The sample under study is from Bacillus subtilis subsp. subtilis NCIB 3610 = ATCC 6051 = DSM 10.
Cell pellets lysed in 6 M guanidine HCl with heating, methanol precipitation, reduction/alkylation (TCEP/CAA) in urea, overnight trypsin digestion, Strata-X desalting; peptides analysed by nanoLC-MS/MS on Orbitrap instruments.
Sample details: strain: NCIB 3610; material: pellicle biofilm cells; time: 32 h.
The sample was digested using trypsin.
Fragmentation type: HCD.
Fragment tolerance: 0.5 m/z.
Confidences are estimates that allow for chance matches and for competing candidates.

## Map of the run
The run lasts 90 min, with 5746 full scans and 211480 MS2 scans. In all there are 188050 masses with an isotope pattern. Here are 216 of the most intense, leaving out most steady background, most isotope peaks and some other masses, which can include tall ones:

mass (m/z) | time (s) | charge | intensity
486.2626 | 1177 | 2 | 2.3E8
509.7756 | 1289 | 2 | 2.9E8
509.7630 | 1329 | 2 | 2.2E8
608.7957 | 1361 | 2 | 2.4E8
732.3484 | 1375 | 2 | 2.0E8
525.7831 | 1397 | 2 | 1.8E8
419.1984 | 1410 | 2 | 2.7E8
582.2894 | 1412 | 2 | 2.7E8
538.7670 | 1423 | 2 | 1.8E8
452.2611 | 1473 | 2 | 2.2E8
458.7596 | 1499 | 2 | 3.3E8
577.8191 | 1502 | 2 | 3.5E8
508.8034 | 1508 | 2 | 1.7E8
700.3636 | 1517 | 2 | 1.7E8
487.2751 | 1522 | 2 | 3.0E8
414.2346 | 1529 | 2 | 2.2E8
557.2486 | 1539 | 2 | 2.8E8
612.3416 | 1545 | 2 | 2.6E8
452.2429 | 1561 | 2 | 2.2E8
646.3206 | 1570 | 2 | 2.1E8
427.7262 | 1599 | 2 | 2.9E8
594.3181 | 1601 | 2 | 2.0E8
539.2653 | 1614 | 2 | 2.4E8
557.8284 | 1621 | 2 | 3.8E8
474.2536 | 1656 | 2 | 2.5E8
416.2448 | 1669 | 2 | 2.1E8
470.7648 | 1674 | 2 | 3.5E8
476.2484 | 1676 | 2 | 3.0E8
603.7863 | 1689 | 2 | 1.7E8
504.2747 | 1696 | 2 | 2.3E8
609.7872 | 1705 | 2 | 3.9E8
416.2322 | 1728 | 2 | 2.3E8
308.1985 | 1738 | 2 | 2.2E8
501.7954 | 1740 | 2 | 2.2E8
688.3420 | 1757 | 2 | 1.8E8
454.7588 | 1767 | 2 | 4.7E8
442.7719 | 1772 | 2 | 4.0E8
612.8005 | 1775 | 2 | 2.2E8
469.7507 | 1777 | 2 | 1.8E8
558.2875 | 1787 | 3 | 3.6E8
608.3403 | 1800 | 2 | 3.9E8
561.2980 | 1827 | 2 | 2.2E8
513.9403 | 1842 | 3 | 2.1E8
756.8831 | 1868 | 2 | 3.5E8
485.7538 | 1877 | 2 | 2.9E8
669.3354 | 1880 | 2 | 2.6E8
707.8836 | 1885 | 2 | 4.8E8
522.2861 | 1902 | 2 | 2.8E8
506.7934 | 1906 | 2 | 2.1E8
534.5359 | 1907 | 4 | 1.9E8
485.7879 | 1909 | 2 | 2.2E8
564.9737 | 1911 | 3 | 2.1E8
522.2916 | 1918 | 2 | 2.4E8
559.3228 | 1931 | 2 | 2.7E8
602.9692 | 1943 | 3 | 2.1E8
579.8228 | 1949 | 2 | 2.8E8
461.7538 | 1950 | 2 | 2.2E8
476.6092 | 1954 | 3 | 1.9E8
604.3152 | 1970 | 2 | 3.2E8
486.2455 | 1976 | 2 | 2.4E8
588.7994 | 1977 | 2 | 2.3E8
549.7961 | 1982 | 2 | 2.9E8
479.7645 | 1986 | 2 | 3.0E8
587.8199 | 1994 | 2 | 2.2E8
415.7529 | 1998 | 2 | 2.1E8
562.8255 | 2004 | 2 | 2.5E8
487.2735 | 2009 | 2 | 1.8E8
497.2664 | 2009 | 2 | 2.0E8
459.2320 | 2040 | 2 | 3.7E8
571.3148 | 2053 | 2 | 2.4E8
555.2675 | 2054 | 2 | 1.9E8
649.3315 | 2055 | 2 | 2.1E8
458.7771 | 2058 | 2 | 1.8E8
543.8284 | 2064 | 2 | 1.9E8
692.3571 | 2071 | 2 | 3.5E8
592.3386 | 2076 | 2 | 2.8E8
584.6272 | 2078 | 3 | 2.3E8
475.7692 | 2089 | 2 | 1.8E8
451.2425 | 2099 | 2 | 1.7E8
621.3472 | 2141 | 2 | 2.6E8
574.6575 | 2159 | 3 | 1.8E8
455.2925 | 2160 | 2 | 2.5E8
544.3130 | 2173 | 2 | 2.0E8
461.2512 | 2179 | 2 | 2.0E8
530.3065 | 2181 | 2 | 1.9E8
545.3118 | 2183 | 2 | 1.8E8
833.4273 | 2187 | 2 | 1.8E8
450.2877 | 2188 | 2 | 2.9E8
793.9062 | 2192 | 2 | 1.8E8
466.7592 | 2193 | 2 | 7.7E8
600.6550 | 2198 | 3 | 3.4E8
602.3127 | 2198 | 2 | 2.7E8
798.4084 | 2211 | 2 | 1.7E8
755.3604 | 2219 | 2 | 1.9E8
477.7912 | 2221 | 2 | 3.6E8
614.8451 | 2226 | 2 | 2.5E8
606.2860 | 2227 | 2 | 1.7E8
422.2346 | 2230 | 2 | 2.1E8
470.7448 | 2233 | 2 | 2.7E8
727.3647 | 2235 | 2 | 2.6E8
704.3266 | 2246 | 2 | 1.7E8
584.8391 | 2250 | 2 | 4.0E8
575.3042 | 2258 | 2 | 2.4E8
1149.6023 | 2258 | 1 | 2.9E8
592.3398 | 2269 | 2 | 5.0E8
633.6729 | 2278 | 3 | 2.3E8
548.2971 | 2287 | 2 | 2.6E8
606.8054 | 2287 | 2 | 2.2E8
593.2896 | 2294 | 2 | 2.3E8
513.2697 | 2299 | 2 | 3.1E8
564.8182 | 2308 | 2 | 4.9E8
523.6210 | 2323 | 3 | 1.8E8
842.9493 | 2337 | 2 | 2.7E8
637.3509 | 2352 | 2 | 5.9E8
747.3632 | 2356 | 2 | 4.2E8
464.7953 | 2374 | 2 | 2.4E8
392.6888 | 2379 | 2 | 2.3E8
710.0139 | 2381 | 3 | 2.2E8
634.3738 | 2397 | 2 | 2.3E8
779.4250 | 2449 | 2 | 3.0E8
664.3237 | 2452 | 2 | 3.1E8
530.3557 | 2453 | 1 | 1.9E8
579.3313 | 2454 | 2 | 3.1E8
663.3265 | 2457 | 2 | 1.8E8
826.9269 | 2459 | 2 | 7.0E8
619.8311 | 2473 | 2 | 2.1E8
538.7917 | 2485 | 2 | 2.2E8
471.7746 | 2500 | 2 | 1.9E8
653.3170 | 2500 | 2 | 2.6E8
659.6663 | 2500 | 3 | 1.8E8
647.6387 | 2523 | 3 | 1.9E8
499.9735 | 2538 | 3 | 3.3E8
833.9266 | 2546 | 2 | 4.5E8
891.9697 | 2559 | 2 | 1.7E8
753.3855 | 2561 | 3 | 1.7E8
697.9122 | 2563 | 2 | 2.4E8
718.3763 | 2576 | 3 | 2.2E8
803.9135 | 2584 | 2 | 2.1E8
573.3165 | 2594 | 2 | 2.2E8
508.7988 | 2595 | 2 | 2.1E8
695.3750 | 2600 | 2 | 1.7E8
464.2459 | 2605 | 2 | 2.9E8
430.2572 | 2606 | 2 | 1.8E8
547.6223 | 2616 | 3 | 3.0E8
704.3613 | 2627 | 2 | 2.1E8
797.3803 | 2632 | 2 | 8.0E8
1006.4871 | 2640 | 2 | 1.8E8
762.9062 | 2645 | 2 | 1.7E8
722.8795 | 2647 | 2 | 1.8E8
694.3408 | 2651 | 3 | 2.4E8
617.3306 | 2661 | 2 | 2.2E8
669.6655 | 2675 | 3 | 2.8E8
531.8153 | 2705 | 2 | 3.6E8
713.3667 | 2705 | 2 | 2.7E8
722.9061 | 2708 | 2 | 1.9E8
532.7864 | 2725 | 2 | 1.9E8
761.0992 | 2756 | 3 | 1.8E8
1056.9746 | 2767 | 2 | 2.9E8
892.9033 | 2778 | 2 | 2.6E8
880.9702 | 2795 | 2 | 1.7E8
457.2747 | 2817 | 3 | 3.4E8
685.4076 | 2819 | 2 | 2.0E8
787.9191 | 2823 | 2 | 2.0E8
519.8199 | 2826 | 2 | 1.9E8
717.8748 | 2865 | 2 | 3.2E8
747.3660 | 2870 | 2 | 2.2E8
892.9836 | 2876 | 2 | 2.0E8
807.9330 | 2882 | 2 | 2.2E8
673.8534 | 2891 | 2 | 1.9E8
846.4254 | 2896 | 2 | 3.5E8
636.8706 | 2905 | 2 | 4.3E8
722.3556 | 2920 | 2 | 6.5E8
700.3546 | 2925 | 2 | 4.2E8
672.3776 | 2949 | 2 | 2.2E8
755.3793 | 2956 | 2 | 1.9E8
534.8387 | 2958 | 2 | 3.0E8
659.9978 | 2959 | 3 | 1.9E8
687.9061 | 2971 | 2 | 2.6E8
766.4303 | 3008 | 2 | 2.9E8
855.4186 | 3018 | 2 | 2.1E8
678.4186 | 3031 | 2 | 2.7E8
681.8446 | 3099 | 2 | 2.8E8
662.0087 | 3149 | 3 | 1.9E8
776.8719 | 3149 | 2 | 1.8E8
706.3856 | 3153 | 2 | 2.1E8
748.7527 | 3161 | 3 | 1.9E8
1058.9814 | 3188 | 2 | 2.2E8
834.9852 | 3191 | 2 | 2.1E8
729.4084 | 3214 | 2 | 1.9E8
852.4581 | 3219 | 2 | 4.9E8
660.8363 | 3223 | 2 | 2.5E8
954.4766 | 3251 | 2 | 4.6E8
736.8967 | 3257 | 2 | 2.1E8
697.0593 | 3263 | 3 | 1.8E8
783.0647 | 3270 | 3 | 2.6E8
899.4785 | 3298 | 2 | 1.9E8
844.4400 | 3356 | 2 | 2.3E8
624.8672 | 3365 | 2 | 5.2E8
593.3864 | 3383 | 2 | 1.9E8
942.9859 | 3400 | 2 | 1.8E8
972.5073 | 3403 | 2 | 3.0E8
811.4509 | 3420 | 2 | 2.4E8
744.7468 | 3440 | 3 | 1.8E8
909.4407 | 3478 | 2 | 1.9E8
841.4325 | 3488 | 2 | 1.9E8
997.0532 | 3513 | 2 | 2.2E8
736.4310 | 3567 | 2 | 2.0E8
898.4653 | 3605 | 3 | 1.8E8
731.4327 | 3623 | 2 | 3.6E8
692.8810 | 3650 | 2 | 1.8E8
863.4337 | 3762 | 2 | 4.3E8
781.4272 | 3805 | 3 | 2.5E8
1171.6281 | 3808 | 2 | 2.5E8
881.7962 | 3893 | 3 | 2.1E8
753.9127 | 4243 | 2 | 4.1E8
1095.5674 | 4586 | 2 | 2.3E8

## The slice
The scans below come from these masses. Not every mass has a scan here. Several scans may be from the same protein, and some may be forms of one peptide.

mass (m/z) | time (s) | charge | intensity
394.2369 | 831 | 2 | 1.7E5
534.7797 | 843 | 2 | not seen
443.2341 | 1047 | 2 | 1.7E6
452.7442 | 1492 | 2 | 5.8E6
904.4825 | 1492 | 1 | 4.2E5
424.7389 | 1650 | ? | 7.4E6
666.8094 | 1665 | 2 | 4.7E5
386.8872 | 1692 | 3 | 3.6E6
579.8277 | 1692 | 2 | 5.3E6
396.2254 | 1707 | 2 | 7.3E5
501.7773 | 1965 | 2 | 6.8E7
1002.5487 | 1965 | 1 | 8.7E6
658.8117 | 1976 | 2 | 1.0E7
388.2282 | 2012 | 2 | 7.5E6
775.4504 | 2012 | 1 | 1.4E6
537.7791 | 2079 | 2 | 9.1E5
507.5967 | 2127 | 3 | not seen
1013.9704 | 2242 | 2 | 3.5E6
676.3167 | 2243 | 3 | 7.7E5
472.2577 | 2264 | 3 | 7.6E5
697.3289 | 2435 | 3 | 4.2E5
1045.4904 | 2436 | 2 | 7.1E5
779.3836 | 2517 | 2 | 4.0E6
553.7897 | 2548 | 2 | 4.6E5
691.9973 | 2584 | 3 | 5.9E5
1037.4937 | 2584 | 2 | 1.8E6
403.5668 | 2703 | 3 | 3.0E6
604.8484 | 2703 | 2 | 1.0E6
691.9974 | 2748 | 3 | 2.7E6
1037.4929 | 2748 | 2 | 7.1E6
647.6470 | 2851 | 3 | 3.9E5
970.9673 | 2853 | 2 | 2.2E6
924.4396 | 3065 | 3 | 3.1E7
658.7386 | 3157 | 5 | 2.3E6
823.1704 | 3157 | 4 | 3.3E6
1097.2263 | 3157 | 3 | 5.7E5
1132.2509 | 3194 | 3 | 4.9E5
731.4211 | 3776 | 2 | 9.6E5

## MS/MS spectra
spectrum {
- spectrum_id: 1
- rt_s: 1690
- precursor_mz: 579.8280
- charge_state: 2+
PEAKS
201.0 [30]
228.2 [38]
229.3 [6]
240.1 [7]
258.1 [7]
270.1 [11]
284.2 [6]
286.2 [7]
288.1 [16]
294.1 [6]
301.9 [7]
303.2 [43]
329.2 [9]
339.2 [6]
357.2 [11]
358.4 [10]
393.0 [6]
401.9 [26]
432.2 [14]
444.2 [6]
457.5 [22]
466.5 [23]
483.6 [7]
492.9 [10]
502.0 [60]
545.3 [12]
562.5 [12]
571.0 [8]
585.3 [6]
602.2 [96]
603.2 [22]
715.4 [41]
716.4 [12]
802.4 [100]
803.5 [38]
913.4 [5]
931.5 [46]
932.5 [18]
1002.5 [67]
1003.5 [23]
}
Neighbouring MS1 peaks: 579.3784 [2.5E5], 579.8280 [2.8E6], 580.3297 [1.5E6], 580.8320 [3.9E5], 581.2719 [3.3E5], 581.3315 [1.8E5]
Match: GVAESLGLEKR
Confidence: 0.99
Source protein: Urease subunit alpha (ureC, P77837)
Interpreted peaks:
228.2	b3
286.2	y2-NH3
301.9	y5++
303.2	y2
329.2	a4
339.2	b4-H2O
357.2	b4
401.9	y7++
432.2	y3
444.2	b5
466.5	y8++
492.9	b10++ or y9-H2O++
502.0	y9++
545.3	y4
571.0	parent-H2O++
585.3	y5-NH3
602.2	y5
603.2	y5 M+1
715.4	y6
716.4	y6 M+1
802.4	y7
803.5	y7 M+1
913.4	y8-H2O
931.5	y8
932.5	y8 M+1
1002.5	y9
1003.5	y9 M+1

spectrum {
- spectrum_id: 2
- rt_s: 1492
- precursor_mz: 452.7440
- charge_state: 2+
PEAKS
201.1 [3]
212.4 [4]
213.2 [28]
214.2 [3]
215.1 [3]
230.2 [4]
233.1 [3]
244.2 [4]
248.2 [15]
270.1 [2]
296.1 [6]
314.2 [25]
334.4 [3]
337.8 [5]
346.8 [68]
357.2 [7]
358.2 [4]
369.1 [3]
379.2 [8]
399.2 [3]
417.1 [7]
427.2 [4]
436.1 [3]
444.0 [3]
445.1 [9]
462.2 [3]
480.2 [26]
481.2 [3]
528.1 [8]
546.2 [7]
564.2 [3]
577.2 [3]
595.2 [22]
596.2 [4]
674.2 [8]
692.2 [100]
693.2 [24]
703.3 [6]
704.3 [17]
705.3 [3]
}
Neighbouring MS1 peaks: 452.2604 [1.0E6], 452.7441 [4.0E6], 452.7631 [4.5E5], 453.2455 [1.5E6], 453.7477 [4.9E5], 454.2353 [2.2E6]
Match: VLPDTMTK
Confidence: 0.99
Source protein: Dihydrolipoyl dehydrogenase (bfmBC, P54533)
Interpreted peaks:
213.2	b2
230.2	y2-H2O
248.2	y2
346.8	y6++
379.2	y3
462.2	y4-H2O
480.2	y4
481.2	y4 M+1
577.2	y5-H2O
595.2	y5
596.2	y5 M+1
674.2	y6-H2O
692.2	y6
693.2	y6 M+1

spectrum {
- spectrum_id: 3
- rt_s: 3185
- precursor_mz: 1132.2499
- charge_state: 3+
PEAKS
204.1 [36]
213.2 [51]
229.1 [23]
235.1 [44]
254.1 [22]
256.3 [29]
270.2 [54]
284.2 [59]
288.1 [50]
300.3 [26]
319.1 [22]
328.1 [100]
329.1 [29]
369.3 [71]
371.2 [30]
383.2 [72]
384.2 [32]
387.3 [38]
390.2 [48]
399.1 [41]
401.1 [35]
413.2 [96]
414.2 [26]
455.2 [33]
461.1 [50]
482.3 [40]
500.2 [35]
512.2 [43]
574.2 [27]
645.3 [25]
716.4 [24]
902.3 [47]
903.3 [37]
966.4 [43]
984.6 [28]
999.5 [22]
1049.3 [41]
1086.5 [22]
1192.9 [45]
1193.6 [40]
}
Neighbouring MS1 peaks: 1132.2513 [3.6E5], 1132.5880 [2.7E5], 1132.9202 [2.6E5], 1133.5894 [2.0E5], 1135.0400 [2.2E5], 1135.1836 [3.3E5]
Match: VLDATPWEVGQTIHPHPTLSEAIGEAALAADGK
Confidence: 0.90
Source protein: Dihydrolipoyl dehydrogenase (bfmBC, P54533)
Interpreted peaks:
204.1	y2
213.2	b2
300.3	a3
319.1	y3
328.1	b3
371.2	a4
390.2	y4
399.1	b4
461.1	y5
482.3	b5-H2O
500.2	b5
574.2	y6
645.3	y7
716.4	y8
902.3	y10
999.5	y29+++
1086.5	y12
1192.9	y24++

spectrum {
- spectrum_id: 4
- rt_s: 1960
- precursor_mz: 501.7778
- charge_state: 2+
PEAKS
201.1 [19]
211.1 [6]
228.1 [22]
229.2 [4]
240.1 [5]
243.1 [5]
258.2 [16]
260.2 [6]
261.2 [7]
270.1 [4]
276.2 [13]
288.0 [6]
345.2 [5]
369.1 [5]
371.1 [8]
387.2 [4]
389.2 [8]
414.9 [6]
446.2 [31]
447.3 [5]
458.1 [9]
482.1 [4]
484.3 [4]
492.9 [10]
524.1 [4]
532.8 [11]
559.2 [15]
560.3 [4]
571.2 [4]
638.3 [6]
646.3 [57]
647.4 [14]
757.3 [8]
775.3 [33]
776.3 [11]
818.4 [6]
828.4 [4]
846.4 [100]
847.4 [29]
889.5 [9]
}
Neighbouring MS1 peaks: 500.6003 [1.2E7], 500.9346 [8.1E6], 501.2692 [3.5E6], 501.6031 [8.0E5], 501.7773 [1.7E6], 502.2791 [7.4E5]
Relative to scan 1, the neutral mass is about 156.10 Da lighter. Recurring here: that scan's b3. Shifted by that mass: scan 1's y3 to 276.2 (y2 here), y4 to 389.2 (y3 here), y5 to 446.2 (y4 here), y6 to 559.2 (y5 here), y7 to 646.3 (y6 here).
Match: GVAESLGLEK
Confidence: 0.99
Source protein: Urease subunit alpha (ureC, P77837)
Interpreted peaks:
211.1	b3-NH3
228.1	b3
258.2	y2-H2O
276.2	y2
371.1	y3-H2O
389.2	y3
446.2	y4
447.3	y4 M+1
492.9	parent-H2O++
559.2	y5
560.3	y5 M+1
646.3	y6
647.4	y6 M+1
757.3	y7-H2O
775.3	y7
776.3	y7 M+1
846.4	y8
847.4	y8 M+1

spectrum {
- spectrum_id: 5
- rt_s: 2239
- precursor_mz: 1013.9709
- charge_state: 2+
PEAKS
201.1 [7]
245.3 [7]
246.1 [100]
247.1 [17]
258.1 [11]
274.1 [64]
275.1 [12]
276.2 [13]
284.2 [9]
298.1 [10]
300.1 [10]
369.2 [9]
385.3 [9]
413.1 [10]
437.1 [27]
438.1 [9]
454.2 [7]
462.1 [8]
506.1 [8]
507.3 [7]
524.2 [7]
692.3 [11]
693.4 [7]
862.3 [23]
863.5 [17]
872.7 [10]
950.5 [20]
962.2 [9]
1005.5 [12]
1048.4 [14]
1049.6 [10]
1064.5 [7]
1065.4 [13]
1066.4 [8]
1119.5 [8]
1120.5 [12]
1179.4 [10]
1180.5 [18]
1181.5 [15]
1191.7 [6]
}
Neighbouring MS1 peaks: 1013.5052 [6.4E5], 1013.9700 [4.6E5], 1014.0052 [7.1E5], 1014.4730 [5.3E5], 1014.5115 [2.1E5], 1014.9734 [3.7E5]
Match: C(+57.02)IYSSPEAASVGLTEDEAK
Confidence: 0.99
Source protein: Dihydrolipoyl dehydrogenase (bfmBC, P54533)
Interpreted peaks:
201.1	y2-NH3
246.1	a2
274.1	b2
437.1	b3
438.1	b3 M+1
462.1	y4
506.1	b4-H2O
524.2	b4
692.3	y6
862.3	y8
1048.4	y10 or b10-H2O
1066.4	b10
1119.5	y11

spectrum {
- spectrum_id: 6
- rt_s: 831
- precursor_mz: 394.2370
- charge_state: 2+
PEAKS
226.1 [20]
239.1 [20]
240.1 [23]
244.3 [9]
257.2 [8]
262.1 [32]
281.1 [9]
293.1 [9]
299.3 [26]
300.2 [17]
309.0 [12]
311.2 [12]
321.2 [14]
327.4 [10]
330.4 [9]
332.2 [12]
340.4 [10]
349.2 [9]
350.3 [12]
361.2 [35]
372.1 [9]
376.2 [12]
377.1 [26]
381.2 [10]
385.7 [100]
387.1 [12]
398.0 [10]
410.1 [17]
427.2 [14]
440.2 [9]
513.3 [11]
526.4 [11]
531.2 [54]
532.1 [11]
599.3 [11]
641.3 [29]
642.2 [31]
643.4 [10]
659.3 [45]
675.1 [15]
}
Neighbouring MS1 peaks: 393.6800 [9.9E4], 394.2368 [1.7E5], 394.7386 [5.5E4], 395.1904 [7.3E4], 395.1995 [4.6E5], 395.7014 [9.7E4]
Match: KQAVVDK
Confidence: 0.98
Source protein: Dihydrolipoyl dehydrogenase (bfmBC, P54533)
Interpreted peaks:
239.1	b2-H2O
240.1	b2-NH3
257.2	b2 or y5-H2O++
262.1	y2
361.2	y3
427.2	b4
526.4	b5
531.2	y5
532.1	y5 M+1
641.3	b6
659.3	y6

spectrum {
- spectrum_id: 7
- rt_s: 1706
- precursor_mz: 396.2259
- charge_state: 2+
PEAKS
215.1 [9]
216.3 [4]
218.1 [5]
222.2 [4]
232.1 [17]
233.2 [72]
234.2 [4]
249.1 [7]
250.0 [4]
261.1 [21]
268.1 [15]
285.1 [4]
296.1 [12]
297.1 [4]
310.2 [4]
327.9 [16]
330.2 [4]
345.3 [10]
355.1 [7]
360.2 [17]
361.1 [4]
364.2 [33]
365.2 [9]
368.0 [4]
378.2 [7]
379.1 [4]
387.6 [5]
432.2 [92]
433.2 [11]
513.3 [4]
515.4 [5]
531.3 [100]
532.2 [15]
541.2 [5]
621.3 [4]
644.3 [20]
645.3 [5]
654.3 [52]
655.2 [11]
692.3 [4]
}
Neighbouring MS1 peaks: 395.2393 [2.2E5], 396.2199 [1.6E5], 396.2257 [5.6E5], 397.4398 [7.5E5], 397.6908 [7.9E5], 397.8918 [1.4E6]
Match: M(+15.99)LVSIGR
Confidence: 0.99
Source protein: Dihydrolipoyl dehydrogenase (bfmBC, P54533)
Interpreted peaks:
215.1	y2-NH3
232.1	y2
233.2	a2
261.1	b2
345.3	y3
360.2	b3
361.1	b3 M+1
432.2	y4
433.2	y4 M+1
513.3	y5-H2O
531.3	y5
532.2	y5 M+1
644.3	y6
645.3	y6 M+1

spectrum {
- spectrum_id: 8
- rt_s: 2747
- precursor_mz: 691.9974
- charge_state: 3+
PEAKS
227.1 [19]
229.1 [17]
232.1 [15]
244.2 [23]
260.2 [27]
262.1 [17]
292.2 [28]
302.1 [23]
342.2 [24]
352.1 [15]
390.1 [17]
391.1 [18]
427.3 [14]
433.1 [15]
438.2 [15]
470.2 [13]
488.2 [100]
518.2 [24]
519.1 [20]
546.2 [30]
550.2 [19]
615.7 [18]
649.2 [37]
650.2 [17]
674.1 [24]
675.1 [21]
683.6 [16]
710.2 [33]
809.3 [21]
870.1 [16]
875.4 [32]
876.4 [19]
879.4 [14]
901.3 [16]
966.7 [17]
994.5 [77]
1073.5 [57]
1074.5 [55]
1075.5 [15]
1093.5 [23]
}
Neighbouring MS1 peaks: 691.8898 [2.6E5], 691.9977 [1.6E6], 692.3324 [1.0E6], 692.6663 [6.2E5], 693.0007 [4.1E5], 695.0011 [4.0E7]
Match: AQM(+15.99)GDPNASIPTPEPVFMR
Confidence: 0.90
Source protein: Urease subunit alpha (ureC, P77837)
Interpreted peaks:
227.1	y3++
438.2	y7++
550.2	b11++
649.2	y5
650.2	y5 M+1
875.4	y7
876.4	y7 M+1
1073.5	y9

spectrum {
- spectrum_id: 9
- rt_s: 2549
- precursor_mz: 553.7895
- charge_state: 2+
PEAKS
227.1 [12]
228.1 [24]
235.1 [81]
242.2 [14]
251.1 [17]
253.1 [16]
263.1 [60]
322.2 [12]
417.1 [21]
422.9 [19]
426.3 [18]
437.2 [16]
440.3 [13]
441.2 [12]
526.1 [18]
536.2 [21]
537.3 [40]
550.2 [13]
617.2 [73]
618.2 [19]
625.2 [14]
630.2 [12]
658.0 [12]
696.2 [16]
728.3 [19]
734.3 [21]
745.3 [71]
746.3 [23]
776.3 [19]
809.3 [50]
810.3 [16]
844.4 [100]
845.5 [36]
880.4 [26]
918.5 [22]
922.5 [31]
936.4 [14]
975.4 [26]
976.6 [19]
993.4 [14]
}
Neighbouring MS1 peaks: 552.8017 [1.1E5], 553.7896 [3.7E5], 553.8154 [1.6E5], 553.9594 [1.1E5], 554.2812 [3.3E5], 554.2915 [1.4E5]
Match: MMVQSLLER
Confidence: 0.99
Source protein: L-aspartate oxidase (nadB, P38032)
Interpreted peaks:
235.1	a2
263.1	b2
417.1	y3
422.9	y7++
617.2	y5
618.2	y5 M+1
728.3	y6-NH3
745.3	y6
746.3	y6 M+1
844.4	y7
845.5	y7 M+1
975.4	y8
976.6	y8 M+1

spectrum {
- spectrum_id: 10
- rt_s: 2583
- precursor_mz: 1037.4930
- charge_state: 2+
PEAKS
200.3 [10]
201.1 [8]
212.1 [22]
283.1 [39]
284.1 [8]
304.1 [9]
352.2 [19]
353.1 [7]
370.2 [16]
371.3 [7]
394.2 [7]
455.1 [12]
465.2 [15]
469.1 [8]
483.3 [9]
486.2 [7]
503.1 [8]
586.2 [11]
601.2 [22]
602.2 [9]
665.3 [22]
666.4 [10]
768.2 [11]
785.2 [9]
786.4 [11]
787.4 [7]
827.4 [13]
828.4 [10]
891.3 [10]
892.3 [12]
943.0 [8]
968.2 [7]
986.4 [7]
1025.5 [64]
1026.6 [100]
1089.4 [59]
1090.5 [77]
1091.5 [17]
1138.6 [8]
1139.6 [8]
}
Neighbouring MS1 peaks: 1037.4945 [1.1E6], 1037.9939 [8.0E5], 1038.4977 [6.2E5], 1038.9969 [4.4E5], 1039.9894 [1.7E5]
Match: AQMGDPNASIPTPEPVFM(+15.99)R
Confidence: 0.90
Source protein: Urease subunit alpha (ureC, P77837)
Interpreted peaks:
304.1	y2-H2O
370.2	b4-H2O
469.1	y3
486.2	b5-NH3
503.1	b5
665.3	y5
666.4	y5 M+1
768.2	b8-NH3
785.2	b8
786.4	y14++
891.3	y7
968.2	b10-NH3
1089.4	y9

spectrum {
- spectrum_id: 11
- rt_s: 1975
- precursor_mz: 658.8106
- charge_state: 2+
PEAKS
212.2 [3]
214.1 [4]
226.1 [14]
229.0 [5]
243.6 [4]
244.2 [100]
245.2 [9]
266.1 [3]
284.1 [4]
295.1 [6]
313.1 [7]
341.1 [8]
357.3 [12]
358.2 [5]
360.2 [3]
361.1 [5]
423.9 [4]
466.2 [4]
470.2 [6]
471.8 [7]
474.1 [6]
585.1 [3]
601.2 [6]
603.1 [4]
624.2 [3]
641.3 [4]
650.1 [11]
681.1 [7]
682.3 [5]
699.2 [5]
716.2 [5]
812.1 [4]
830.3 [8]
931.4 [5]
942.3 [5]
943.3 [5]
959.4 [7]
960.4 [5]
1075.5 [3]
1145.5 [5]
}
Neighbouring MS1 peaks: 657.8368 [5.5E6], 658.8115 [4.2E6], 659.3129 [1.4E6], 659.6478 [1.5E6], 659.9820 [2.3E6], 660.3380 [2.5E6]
Match: GNGEENDMLIPK
Confidence: 0.99
Source protein: Dihydrolipoyl dehydrogenase (bfmBC, P54533)
Interpreted peaks:
226.1	y2-H2O
229.0	b3
244.2	y2
341.1	b4-NH3
357.3	y3
601.2	b6
650.1	parent-H2O++
699.2	b7-NH3
716.2	b7
830.3	b8-NH3 or y7
942.3	b9-H2O
959.4	y8
960.4	b9
1145.5	y10

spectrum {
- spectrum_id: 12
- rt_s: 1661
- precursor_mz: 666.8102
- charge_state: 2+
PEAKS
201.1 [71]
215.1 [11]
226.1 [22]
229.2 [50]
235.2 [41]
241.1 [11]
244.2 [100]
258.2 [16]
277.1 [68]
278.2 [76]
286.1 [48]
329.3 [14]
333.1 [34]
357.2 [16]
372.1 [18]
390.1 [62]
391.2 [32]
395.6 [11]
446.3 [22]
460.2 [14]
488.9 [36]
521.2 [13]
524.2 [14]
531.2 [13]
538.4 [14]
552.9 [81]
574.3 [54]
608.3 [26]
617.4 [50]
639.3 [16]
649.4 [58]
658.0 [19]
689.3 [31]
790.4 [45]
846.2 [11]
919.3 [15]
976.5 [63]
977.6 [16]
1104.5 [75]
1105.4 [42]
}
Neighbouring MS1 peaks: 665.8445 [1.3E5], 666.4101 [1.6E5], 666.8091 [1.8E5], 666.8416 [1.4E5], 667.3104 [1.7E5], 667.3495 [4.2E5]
Against scan 11, the neutral mass is about 16.00 Da heavier. Shared peaks include that scan's b3, y2 and y3. Moved by the same mass: that scan's b9 to 976.5.
Match: GNGEENDM(+15.99)LIPK
Confidence: 0.90
Source protein: Dihydrolipoyl dehydrogenase (bfmBC, P54533)
Interpreted peaks:
201.1	a3
226.1	y2-H2O
229.2	b3
244.2	y2
357.2	y3
552.9	y9++
617.4	y5
658.0	parent-H2O++
846.2	b8-NH3
976.5	b9
977.6	b9 M+1
1104.5	y9
1105.4	y9 M+1

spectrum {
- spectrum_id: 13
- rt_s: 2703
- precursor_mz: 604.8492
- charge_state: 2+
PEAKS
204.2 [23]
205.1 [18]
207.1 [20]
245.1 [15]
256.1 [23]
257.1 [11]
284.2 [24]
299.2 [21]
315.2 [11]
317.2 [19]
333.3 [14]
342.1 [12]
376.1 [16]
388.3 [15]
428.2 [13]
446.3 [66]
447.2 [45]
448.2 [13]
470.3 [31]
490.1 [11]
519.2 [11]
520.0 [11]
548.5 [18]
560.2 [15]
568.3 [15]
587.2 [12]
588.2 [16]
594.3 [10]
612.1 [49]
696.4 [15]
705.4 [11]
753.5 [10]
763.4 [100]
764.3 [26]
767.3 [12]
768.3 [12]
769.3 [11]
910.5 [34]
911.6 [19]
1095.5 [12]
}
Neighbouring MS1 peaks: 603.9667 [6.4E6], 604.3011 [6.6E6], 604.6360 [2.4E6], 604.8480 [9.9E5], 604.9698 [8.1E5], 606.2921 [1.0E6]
Match: IGKFPFMAIGK
Confidence: 0.99
Source protein: Dihydrolipoyl dehydrogenase (bfmBC, P54533)
Interpreted peaks:
204.2	y2
299.2	b3
317.2	y3
388.3	y4
446.3	b4
519.2	y5
548.5	y10++
763.4	y7
764.3	y7 M+1
910.5	y8
911.6	y8 M+1
1095.5	y10

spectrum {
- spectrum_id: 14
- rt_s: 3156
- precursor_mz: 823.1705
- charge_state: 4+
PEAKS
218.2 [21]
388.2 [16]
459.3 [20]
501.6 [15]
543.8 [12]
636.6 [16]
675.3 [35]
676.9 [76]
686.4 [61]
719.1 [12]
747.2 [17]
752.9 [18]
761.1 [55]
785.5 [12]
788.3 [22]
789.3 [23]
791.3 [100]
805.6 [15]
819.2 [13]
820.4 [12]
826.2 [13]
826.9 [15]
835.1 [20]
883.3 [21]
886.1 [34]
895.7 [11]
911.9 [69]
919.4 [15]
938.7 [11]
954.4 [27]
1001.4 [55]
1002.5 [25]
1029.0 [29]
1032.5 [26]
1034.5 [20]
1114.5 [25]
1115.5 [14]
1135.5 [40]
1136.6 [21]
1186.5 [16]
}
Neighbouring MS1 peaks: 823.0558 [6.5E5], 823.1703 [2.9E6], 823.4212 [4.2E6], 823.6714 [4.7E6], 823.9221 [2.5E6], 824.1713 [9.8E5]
Match: IVADRDTDDILGVHMIGPHVTDMISEAGLAK
Confidence: 0.99
Source protein: Dihydrolipoyl dehydrogenase (bfmBC, P54533)
Interpreted peaks:
218.2	y2
388.2	y4
459.3	y5
636.6	y18+++
675.3	y7
686.4	y13++ or b19+++
719.1	b20+++
752.9	b21+++
761.1	b14++
788.3	y8
791.3	b22+++
826.2	b15++
883.3	b16++
911.9	b17++
919.4	y9
954.4	y18++
1001.4	b9
1002.5	b9 M+1
1029.0	b19++
1032.5	y20++
1034.5	y10
1114.5	b10
1115.5	b10 M+1
1135.5	y11
1136.6	y11 M+1
1186.5	b22++

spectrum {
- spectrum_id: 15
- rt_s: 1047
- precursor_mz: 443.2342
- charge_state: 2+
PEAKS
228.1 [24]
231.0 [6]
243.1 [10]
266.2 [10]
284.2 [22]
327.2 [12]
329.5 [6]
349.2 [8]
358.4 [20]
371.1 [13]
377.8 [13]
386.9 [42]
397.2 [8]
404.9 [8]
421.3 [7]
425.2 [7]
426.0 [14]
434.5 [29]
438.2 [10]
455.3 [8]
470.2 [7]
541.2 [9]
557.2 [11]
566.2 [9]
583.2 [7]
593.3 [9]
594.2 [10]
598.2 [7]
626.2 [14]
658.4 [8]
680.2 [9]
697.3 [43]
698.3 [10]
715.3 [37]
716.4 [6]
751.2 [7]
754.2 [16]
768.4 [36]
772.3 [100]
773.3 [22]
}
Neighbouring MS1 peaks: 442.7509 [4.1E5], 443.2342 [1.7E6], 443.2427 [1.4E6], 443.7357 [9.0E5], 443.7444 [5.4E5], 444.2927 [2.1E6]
Match: LGGTC(+57.02)LHK
Confidence: 0.99
Source protein: Dihydrolipoyl dehydrogenase (bfmBC, P54533)
Interpreted peaks:
228.1	b3
266.2	y2-H2O
284.2	y2
349.2	y6-H2O++
358.4	y6++
386.9	y7++
397.2	y3
557.2	y4
658.4	y5
715.3	y6
716.4	y6 M+1
772.3	y7
773.3	y7 M+1

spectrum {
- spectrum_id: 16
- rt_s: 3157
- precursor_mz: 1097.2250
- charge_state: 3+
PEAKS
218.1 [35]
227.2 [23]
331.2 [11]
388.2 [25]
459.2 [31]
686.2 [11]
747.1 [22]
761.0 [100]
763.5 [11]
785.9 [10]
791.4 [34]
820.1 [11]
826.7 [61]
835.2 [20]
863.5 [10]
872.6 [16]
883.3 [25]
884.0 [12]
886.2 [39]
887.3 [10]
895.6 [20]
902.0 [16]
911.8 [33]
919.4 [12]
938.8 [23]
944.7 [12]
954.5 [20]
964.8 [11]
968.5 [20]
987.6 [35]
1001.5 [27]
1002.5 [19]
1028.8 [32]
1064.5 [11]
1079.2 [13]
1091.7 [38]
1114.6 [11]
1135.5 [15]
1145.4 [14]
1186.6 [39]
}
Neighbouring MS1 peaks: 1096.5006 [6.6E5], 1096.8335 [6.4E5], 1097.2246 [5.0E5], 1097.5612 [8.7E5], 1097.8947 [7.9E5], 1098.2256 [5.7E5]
Same neutral mass as scan 14, at another charge and at about the same time. Recurring here: that scan's b17++, b19++, b22+++, y2, y4, y5, y9 and y11.
Match: IVADRDTDDILGVHMIGPHVTDMISEAGLAK
Confidence: 0.99
Source protein: Dihydrolipoyl dehydrogenase (bfmBC, P54533)
Interpreted peaks:
218.1	y2
331.2	y3
388.2	y4
459.2	y5
686.2	b19+++ or y13++
761.0	b14++
763.5	y15++
791.4	b22+++
820.1	y16++
826.7	b15++
872.6	b24+++
883.3	b16++
911.8	b17++
919.4	y9
964.8	y27+++
1001.5	b9
1002.5	b9 M+1
1028.8	b19++
1114.6	b10
1135.5	y11
1145.4	y22++

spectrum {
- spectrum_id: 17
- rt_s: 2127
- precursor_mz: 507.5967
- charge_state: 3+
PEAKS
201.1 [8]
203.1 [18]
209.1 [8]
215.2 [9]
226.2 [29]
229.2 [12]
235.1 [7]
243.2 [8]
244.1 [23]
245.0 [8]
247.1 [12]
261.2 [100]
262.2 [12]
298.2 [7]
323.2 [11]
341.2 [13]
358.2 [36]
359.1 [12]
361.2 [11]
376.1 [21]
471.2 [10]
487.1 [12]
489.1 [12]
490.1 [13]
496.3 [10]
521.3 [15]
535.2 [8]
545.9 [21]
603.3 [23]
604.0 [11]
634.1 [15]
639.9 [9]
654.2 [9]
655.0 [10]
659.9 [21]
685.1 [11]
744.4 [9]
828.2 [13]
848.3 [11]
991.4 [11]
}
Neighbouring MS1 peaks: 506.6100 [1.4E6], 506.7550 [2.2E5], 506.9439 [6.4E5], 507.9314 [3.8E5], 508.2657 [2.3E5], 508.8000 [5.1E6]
Match: TTIDVYGHLYPNK
Confidence: 0.99
Source protein: ICEBs1 integrase (int, P96629)
Interpreted peaks:
203.1	b2
243.2	y2-H2O
244.1	y2-NH3
261.2	y2
298.2	b3-H2O
341.2	y3-NH3
358.2	y3
359.1	y3 M+1
376.1	b7++
496.3	y8++
521.3	y4
545.9	y9++
603.3	y10++
634.1	y5
659.9	y11++
828.2	y7
991.4	y8

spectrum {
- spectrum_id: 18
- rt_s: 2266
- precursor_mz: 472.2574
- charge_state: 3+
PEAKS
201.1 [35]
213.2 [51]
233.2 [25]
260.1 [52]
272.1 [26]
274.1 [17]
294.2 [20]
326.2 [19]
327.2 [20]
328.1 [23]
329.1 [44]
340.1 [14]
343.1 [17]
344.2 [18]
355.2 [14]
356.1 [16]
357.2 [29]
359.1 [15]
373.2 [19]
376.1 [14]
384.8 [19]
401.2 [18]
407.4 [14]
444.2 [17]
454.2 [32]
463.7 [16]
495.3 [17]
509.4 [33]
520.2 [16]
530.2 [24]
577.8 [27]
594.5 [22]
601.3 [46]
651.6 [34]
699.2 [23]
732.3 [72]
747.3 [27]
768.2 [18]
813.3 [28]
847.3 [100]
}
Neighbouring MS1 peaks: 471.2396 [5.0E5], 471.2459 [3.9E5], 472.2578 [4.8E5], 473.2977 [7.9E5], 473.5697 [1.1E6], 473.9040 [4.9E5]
Match: IFDTAVHEEILK
Confidence: 0.90
Source protein: ICEBs1 integrase (int, P96629)
Interpreted peaks:
233.2	a2
260.1	y2
373.2	y3
376.1	b3
384.8	y6++
520.2	y9++ or a5
530.2	b5-H2O
577.8	y10++
651.6	y11++
768.2	y6

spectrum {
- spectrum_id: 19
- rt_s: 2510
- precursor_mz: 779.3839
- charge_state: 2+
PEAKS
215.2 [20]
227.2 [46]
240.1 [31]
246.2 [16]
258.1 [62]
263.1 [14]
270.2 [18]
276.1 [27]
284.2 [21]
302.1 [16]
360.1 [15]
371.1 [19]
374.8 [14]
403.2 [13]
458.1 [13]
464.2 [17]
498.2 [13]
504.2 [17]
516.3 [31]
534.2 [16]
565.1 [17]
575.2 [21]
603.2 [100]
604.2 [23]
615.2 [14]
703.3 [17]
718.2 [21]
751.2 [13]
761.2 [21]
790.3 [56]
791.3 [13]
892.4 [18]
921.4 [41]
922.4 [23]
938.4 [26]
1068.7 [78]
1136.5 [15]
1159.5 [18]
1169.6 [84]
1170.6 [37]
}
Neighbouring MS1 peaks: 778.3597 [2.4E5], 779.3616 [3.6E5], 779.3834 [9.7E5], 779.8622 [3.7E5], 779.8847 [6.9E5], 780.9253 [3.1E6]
Match: STSITFMSQASIER
Confidence: 0.99
Source protein: Urease subunit alpha (ureC, P77837)
Interpreted peaks:
258.1	b3-H2O
276.1	b3
371.1	b4-H2O
504.2	y4
575.2	y5
703.3	y6
790.3	y7
791.3	y7 M+1
921.4	y8
922.4	y8 M+1
1169.6	y10
1170.6	y10 M+1

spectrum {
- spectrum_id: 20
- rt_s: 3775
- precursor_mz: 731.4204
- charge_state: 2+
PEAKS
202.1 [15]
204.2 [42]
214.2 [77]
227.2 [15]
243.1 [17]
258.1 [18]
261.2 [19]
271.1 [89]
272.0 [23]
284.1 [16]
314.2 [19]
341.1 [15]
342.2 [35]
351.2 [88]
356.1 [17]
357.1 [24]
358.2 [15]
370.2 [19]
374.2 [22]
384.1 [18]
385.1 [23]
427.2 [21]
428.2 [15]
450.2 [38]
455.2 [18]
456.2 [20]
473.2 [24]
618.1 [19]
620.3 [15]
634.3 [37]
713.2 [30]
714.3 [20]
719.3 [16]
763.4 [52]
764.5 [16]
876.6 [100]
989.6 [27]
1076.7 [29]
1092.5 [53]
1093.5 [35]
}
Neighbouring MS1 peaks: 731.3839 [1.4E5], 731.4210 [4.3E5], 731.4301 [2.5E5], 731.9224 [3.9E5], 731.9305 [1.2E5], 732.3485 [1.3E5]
Match: LASNSLLEALVFGK
Confidence: 0.99
Source protein: L-aspartate oxidase (nadB, P38032)
Interpreted peaks:
204.2	y2
351.2	y3
450.2	y4
455.2	b5-H2O
456.2	b5-NH3
473.2	b5
634.3	y6
763.4	y7
764.5	y7 M+1
876.6	y8
989.6	y9
1076.7	y10

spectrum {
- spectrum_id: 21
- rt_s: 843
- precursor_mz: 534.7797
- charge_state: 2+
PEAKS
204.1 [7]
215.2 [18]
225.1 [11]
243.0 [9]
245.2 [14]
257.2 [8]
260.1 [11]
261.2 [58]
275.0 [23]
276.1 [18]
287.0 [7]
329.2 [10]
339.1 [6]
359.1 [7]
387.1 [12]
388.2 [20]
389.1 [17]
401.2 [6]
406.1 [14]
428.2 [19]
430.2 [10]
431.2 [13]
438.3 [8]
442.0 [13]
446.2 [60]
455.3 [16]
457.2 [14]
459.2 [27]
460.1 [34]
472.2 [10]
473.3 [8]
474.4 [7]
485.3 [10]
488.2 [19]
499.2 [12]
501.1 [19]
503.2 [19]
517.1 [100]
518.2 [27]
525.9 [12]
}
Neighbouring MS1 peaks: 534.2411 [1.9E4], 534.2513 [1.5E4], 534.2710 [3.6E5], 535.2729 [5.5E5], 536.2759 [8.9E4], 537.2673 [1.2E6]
Match: MKEQYNKK
Confidence: 0.90
Source protein: Uncharacterized protein (B4122_0052, A0AAP1E5F0)
Interpreted peaks:
243.0	b2-NH3
257.2	y2-H2O
260.1	b2
275.0	y2
389.1	b3 or y3
499.2	b4-H2O
517.1	b4
518.2	b4 M+1
525.9	parent-H2O++

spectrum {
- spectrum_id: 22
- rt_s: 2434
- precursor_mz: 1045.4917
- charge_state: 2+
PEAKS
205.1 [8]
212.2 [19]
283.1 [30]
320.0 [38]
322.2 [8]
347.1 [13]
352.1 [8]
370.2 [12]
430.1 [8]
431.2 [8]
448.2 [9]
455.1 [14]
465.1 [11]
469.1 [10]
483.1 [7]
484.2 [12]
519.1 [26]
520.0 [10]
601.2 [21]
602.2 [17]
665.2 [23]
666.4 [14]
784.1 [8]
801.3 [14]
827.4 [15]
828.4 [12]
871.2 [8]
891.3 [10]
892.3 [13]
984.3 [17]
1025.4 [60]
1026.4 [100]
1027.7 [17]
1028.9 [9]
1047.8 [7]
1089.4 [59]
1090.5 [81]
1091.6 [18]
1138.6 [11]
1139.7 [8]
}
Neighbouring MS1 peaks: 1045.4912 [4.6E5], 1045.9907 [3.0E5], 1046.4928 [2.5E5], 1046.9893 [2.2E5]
Relative to scan 10, the neutral mass is about 16.00 Da heavier. Shared peaks include that scan's y3, y5, y7 and y9. Moved by the same mass: scan 10's b5 to 519.1, b8 to 801.3.
Match: AQM(+15.99)GDPNASIPTPEPVFM(+15.99)R
Confidence: 0.99
Source protein: Urease subunit alpha (ureC, P77837)
Interpreted peaks:
322.2	y2
347.1	b3
469.1	y3
519.1	b5
520.0	b5 M+1
665.2	y5
801.3	b8
871.2	b9-NH3
891.3	y7
984.3	b10-NH3
1089.4	y9

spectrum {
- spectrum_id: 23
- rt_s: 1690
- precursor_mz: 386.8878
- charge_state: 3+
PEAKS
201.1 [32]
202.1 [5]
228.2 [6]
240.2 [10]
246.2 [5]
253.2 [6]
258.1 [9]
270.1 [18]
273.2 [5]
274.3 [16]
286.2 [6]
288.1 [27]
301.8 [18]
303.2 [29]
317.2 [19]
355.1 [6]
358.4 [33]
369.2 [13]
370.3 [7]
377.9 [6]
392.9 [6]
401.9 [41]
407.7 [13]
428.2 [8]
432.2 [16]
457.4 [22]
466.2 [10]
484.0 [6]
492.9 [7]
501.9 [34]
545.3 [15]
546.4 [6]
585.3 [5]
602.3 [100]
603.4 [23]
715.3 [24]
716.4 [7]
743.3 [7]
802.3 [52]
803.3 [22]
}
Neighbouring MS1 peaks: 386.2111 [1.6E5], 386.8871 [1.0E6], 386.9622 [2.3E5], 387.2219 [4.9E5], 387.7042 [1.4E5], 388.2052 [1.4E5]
The same neutral mass as scan 1, at another charge and at about the same time. Shared peaks include that scan's y4, y5, y5++, y6, y7, y7++, y8++ and y9++.
Match: GVAESLGLEKR
Confidence: 0.99
Source protein: Urease subunit alpha (ureC, P77837)
Interpreted peaks:
228.2	b3
270.1	b6-H2O++
273.2	y4++
286.2	y2-NH3
301.8	y5++
303.2	y2
355.1	b8-H2O++
358.4	y6++
401.9	y7++
432.2	y3
457.4	y8-H2O++
466.2	y8++
501.9	y9++
545.3	y4
546.4	y4 M+1
585.3	y5-NH3
602.3	y5
603.4	y5 M+1
715.3	y6
716.4	y6 M+1
802.3	y7
803.3	y7 M+1

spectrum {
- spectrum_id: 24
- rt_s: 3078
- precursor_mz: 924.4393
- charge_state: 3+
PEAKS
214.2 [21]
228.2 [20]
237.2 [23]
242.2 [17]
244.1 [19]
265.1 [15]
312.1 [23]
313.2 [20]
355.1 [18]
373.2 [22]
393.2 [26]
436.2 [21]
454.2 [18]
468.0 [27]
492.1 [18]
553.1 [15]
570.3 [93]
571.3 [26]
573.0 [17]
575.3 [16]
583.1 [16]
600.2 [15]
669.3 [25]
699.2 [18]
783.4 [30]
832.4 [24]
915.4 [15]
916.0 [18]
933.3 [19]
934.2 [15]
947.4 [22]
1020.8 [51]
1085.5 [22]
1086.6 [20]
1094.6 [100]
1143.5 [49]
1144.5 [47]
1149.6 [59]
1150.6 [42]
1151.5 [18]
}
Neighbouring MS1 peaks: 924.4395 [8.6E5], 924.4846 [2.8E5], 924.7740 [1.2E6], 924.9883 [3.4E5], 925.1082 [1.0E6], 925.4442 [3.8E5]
Match: TYQVFADGEELSC(+57.02)QPVDYVPLGQR
Confidence: 0.90
Source protein: Urease subunit alpha (ureC, P77837)
Interpreted peaks:
237.2	a2 or y4++
265.1	b2
393.2	b3
492.1	b4
570.3	y5
571.3	y5 M+1
669.3	y6
832.4	y7
947.4	y8
1143.5	y10

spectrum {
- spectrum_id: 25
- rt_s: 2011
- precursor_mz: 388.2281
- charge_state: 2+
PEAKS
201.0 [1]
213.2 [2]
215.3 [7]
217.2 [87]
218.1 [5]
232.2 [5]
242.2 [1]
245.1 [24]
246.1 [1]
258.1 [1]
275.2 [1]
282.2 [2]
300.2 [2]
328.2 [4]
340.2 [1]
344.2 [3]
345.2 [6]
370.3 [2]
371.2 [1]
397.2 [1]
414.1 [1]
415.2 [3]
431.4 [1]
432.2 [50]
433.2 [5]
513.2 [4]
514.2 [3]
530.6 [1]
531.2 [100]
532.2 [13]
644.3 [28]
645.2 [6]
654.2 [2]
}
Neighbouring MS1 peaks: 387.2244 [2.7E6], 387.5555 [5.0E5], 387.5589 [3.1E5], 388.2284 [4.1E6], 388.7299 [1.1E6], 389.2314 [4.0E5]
Against scan 7, the neutral mass is about 16.00 Da lighter. Recurring here: scan 7's y2, y3, y4, y5 and y6. Shifted by that mass: that scan's b2 to 245.1, b3 to 344.2.
Match: MLVSIGR
Confidence: 0.99
Source protein: Dihydrolipoyl dehydrogenase (bfmBC, P54533)
Interpreted peaks:
217.2	a2
232.2	y2
245.1	b2
328.2	y3-NH3
344.2	b3
345.2	y3
415.2	y4-NH3
432.2	y4
433.2	y4 M+1
513.2	y5-H2O
531.2	y5
532.2	y5 M+1
644.3	y6
645.2	y6 M+1

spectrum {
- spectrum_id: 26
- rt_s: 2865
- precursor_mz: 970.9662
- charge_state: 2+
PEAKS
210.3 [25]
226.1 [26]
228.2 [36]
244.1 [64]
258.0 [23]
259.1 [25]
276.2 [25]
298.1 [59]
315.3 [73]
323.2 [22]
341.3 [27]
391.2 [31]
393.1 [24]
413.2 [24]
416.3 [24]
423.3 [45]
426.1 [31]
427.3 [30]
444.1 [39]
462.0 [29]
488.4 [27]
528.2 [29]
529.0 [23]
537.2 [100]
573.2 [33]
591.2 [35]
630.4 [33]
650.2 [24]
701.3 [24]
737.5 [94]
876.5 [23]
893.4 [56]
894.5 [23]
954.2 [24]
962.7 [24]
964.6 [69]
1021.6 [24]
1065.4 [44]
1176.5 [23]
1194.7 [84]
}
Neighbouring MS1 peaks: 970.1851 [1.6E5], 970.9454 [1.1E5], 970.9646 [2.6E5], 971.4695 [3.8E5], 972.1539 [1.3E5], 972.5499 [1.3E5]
Match: EADQFGVETAGVSLNFEK
Confidence: 0.99
Source protein: Dihydrolipoyl dehydrogenase (bfmBC, P54533)
Interpreted peaks:
258.0	y2-H2O
259.1	y2-NH3
276.2	y2
423.3	y3
426.1	b4-H2O
444.1	b4
537.2	y4
573.2	b5-H2O
591.2	b5
650.2	y5
737.5	y6
876.5	b8 or y8-NH3
893.4	y8
894.5	y8 M+1
962.7	parent-NH3++
964.6	y9
1065.4	y10
1176.5	y11-H2O or a12
1194.7	y11

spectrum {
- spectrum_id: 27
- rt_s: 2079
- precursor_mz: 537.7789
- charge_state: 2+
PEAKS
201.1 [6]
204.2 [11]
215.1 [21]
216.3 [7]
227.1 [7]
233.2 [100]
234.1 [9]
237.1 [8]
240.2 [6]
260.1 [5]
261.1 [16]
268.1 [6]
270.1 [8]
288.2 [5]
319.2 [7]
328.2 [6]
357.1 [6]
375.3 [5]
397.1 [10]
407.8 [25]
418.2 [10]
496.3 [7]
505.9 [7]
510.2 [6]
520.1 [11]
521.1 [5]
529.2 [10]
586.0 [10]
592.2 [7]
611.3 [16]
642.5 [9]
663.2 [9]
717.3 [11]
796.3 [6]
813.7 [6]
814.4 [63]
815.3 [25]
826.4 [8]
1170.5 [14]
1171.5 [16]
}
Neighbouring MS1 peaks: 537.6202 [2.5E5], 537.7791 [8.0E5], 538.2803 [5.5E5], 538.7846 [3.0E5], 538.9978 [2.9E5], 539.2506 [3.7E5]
Match: M(+15.99)LPGLEVDGK
Confidence: 0.99
Source protein: Dihydrolipoyl dehydrogenase (bfmBC, P54533)
Interpreted peaks:
204.2	y2
233.2	a2
261.1	b2
319.2	y3
397.1	b4-H2O
407.8	y8++
418.2	y4
510.2	b5-H2O
717.3	y7
796.3	y8-H2O
814.4	y8
815.3	y8 M+1

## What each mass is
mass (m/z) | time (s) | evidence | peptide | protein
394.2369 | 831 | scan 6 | KQAVVDK | bfmBC
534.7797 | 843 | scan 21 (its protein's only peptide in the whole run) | MKEQYNKK | Uncharacterized protein (A0AAP1E5F0) (rests on one peptide)
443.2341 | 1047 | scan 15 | LGGTC(+57.02)LHK | bfmBC
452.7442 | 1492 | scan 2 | VLPDTMTK | bfmBC
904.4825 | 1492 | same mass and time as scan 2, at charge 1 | VLPDTMTK | bfmBC
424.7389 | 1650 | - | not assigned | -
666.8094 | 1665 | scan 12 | GNGEENDM(+15.99)LIPK | bfmBC
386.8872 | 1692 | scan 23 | GVAESLGLEKR | ureC
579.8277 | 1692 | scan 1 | GVAESLGLEKR | ureC
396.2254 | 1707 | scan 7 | M(+15.99)LVSIGR | bfmBC
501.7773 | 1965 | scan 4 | GVAESLGLEK | ureC
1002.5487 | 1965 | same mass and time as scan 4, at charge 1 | GVAESLGLEK | ureC
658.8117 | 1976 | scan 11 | GNGEENDMLIPK | bfmBC
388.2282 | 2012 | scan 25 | MLVSIGR | bfmBC
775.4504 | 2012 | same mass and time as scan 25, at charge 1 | MLVSIGR | bfmBC
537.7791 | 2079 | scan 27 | M(+15.99)LPGLEVDGK | bfmBC
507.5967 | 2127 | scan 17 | TTIDVYGHLYPNK | int
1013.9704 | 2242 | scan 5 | C(+57.02)IYSSPEAASVGLTEDEAK | bfmBC
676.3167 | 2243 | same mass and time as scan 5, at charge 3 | C(+57.02)IYSSPEAASVGLTEDEAK | bfmBC
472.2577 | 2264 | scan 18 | IFDTAVHEEILK | int
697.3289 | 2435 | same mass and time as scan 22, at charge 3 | AQM(+15.99)GDPNASIPTPEPVFM(+15.99)R | ureC
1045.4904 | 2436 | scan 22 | AQM(+15.99)GDPNASIPTPEPVFM(+15.99)R | ureC
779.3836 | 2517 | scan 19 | STSITFMSQASIER | ureC
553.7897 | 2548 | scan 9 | MMVQSLLER | nadB
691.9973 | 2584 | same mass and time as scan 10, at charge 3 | AQMGDPNASIPTPEPVFM(+15.99)R | ureC
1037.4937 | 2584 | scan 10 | AQMGDPNASIPTPEPVFM(+15.99)R | ureC
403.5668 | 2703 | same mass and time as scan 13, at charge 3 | IGKFPFMAIGK | bfmBC
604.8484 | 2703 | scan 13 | IGKFPFMAIGK | bfmBC
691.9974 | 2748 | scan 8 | AQM(+15.99)GDPNASIPTPEPVFMR | ureC
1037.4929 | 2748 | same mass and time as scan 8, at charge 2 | AQM(+15.99)GDPNASIPTPEPVFMR | ureC
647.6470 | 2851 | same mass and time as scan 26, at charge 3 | EADQFGVETAGVSLNFEK | bfmBC
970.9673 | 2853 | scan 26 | EADQFGVETAGVSLNFEK | bfmBC
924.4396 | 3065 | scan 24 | TYQVFADGEELSC(+57.02)QPVDYVPLGQR | ureC
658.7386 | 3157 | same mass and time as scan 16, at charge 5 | IVADRDTDDILGVHMIGPHVTDMISEAGLAK | bfmBC
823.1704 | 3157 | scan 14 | IVADRDTDDILGVHMIGPHVTDMISEAGLAK | bfmBC
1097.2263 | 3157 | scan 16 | IVADRDTDDILGVHMIGPHVTDMISEAGLAK | bfmBC
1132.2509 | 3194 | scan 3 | VLDATPWEVGQTIHPHPTLSEAIGEAALAADGK | bfmBC
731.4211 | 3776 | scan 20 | LASNSLLEALVFGK | nadB

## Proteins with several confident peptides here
- Scans 1, 4, 8, 10, 19, 22, 23 and 24: 5 peptides of Urease subunit alpha (ureC, P77837). These scans cover residues 458-476, 488-512 and 542-565 of its 569 residues.
- Scans 2, 3, 5, 6, 7, 11, 12, 13, 14, 15, 16, 25, 26 and 27: 11 peptides of Dihydrolipoyl dehydrogenase (bfmBC, P54533). These scans cover residues 38-45, 65-82, 87-93, 134-145, 157-166, 245-252, 275-281, 358-376, 384-394 and 407-470 of its 474 residues.
- Scans 9 and 20: 2 peptides of L-aspartate oxidase (nadB, P38032). These scans cover residues 87-95 and 365-378 of its 531 residues.
- Scans 17 and 18: 2 peptides of ICEBs1 integrase (int, P96629). These scans cover residues 138-149 and 344-356 of its 368 residues.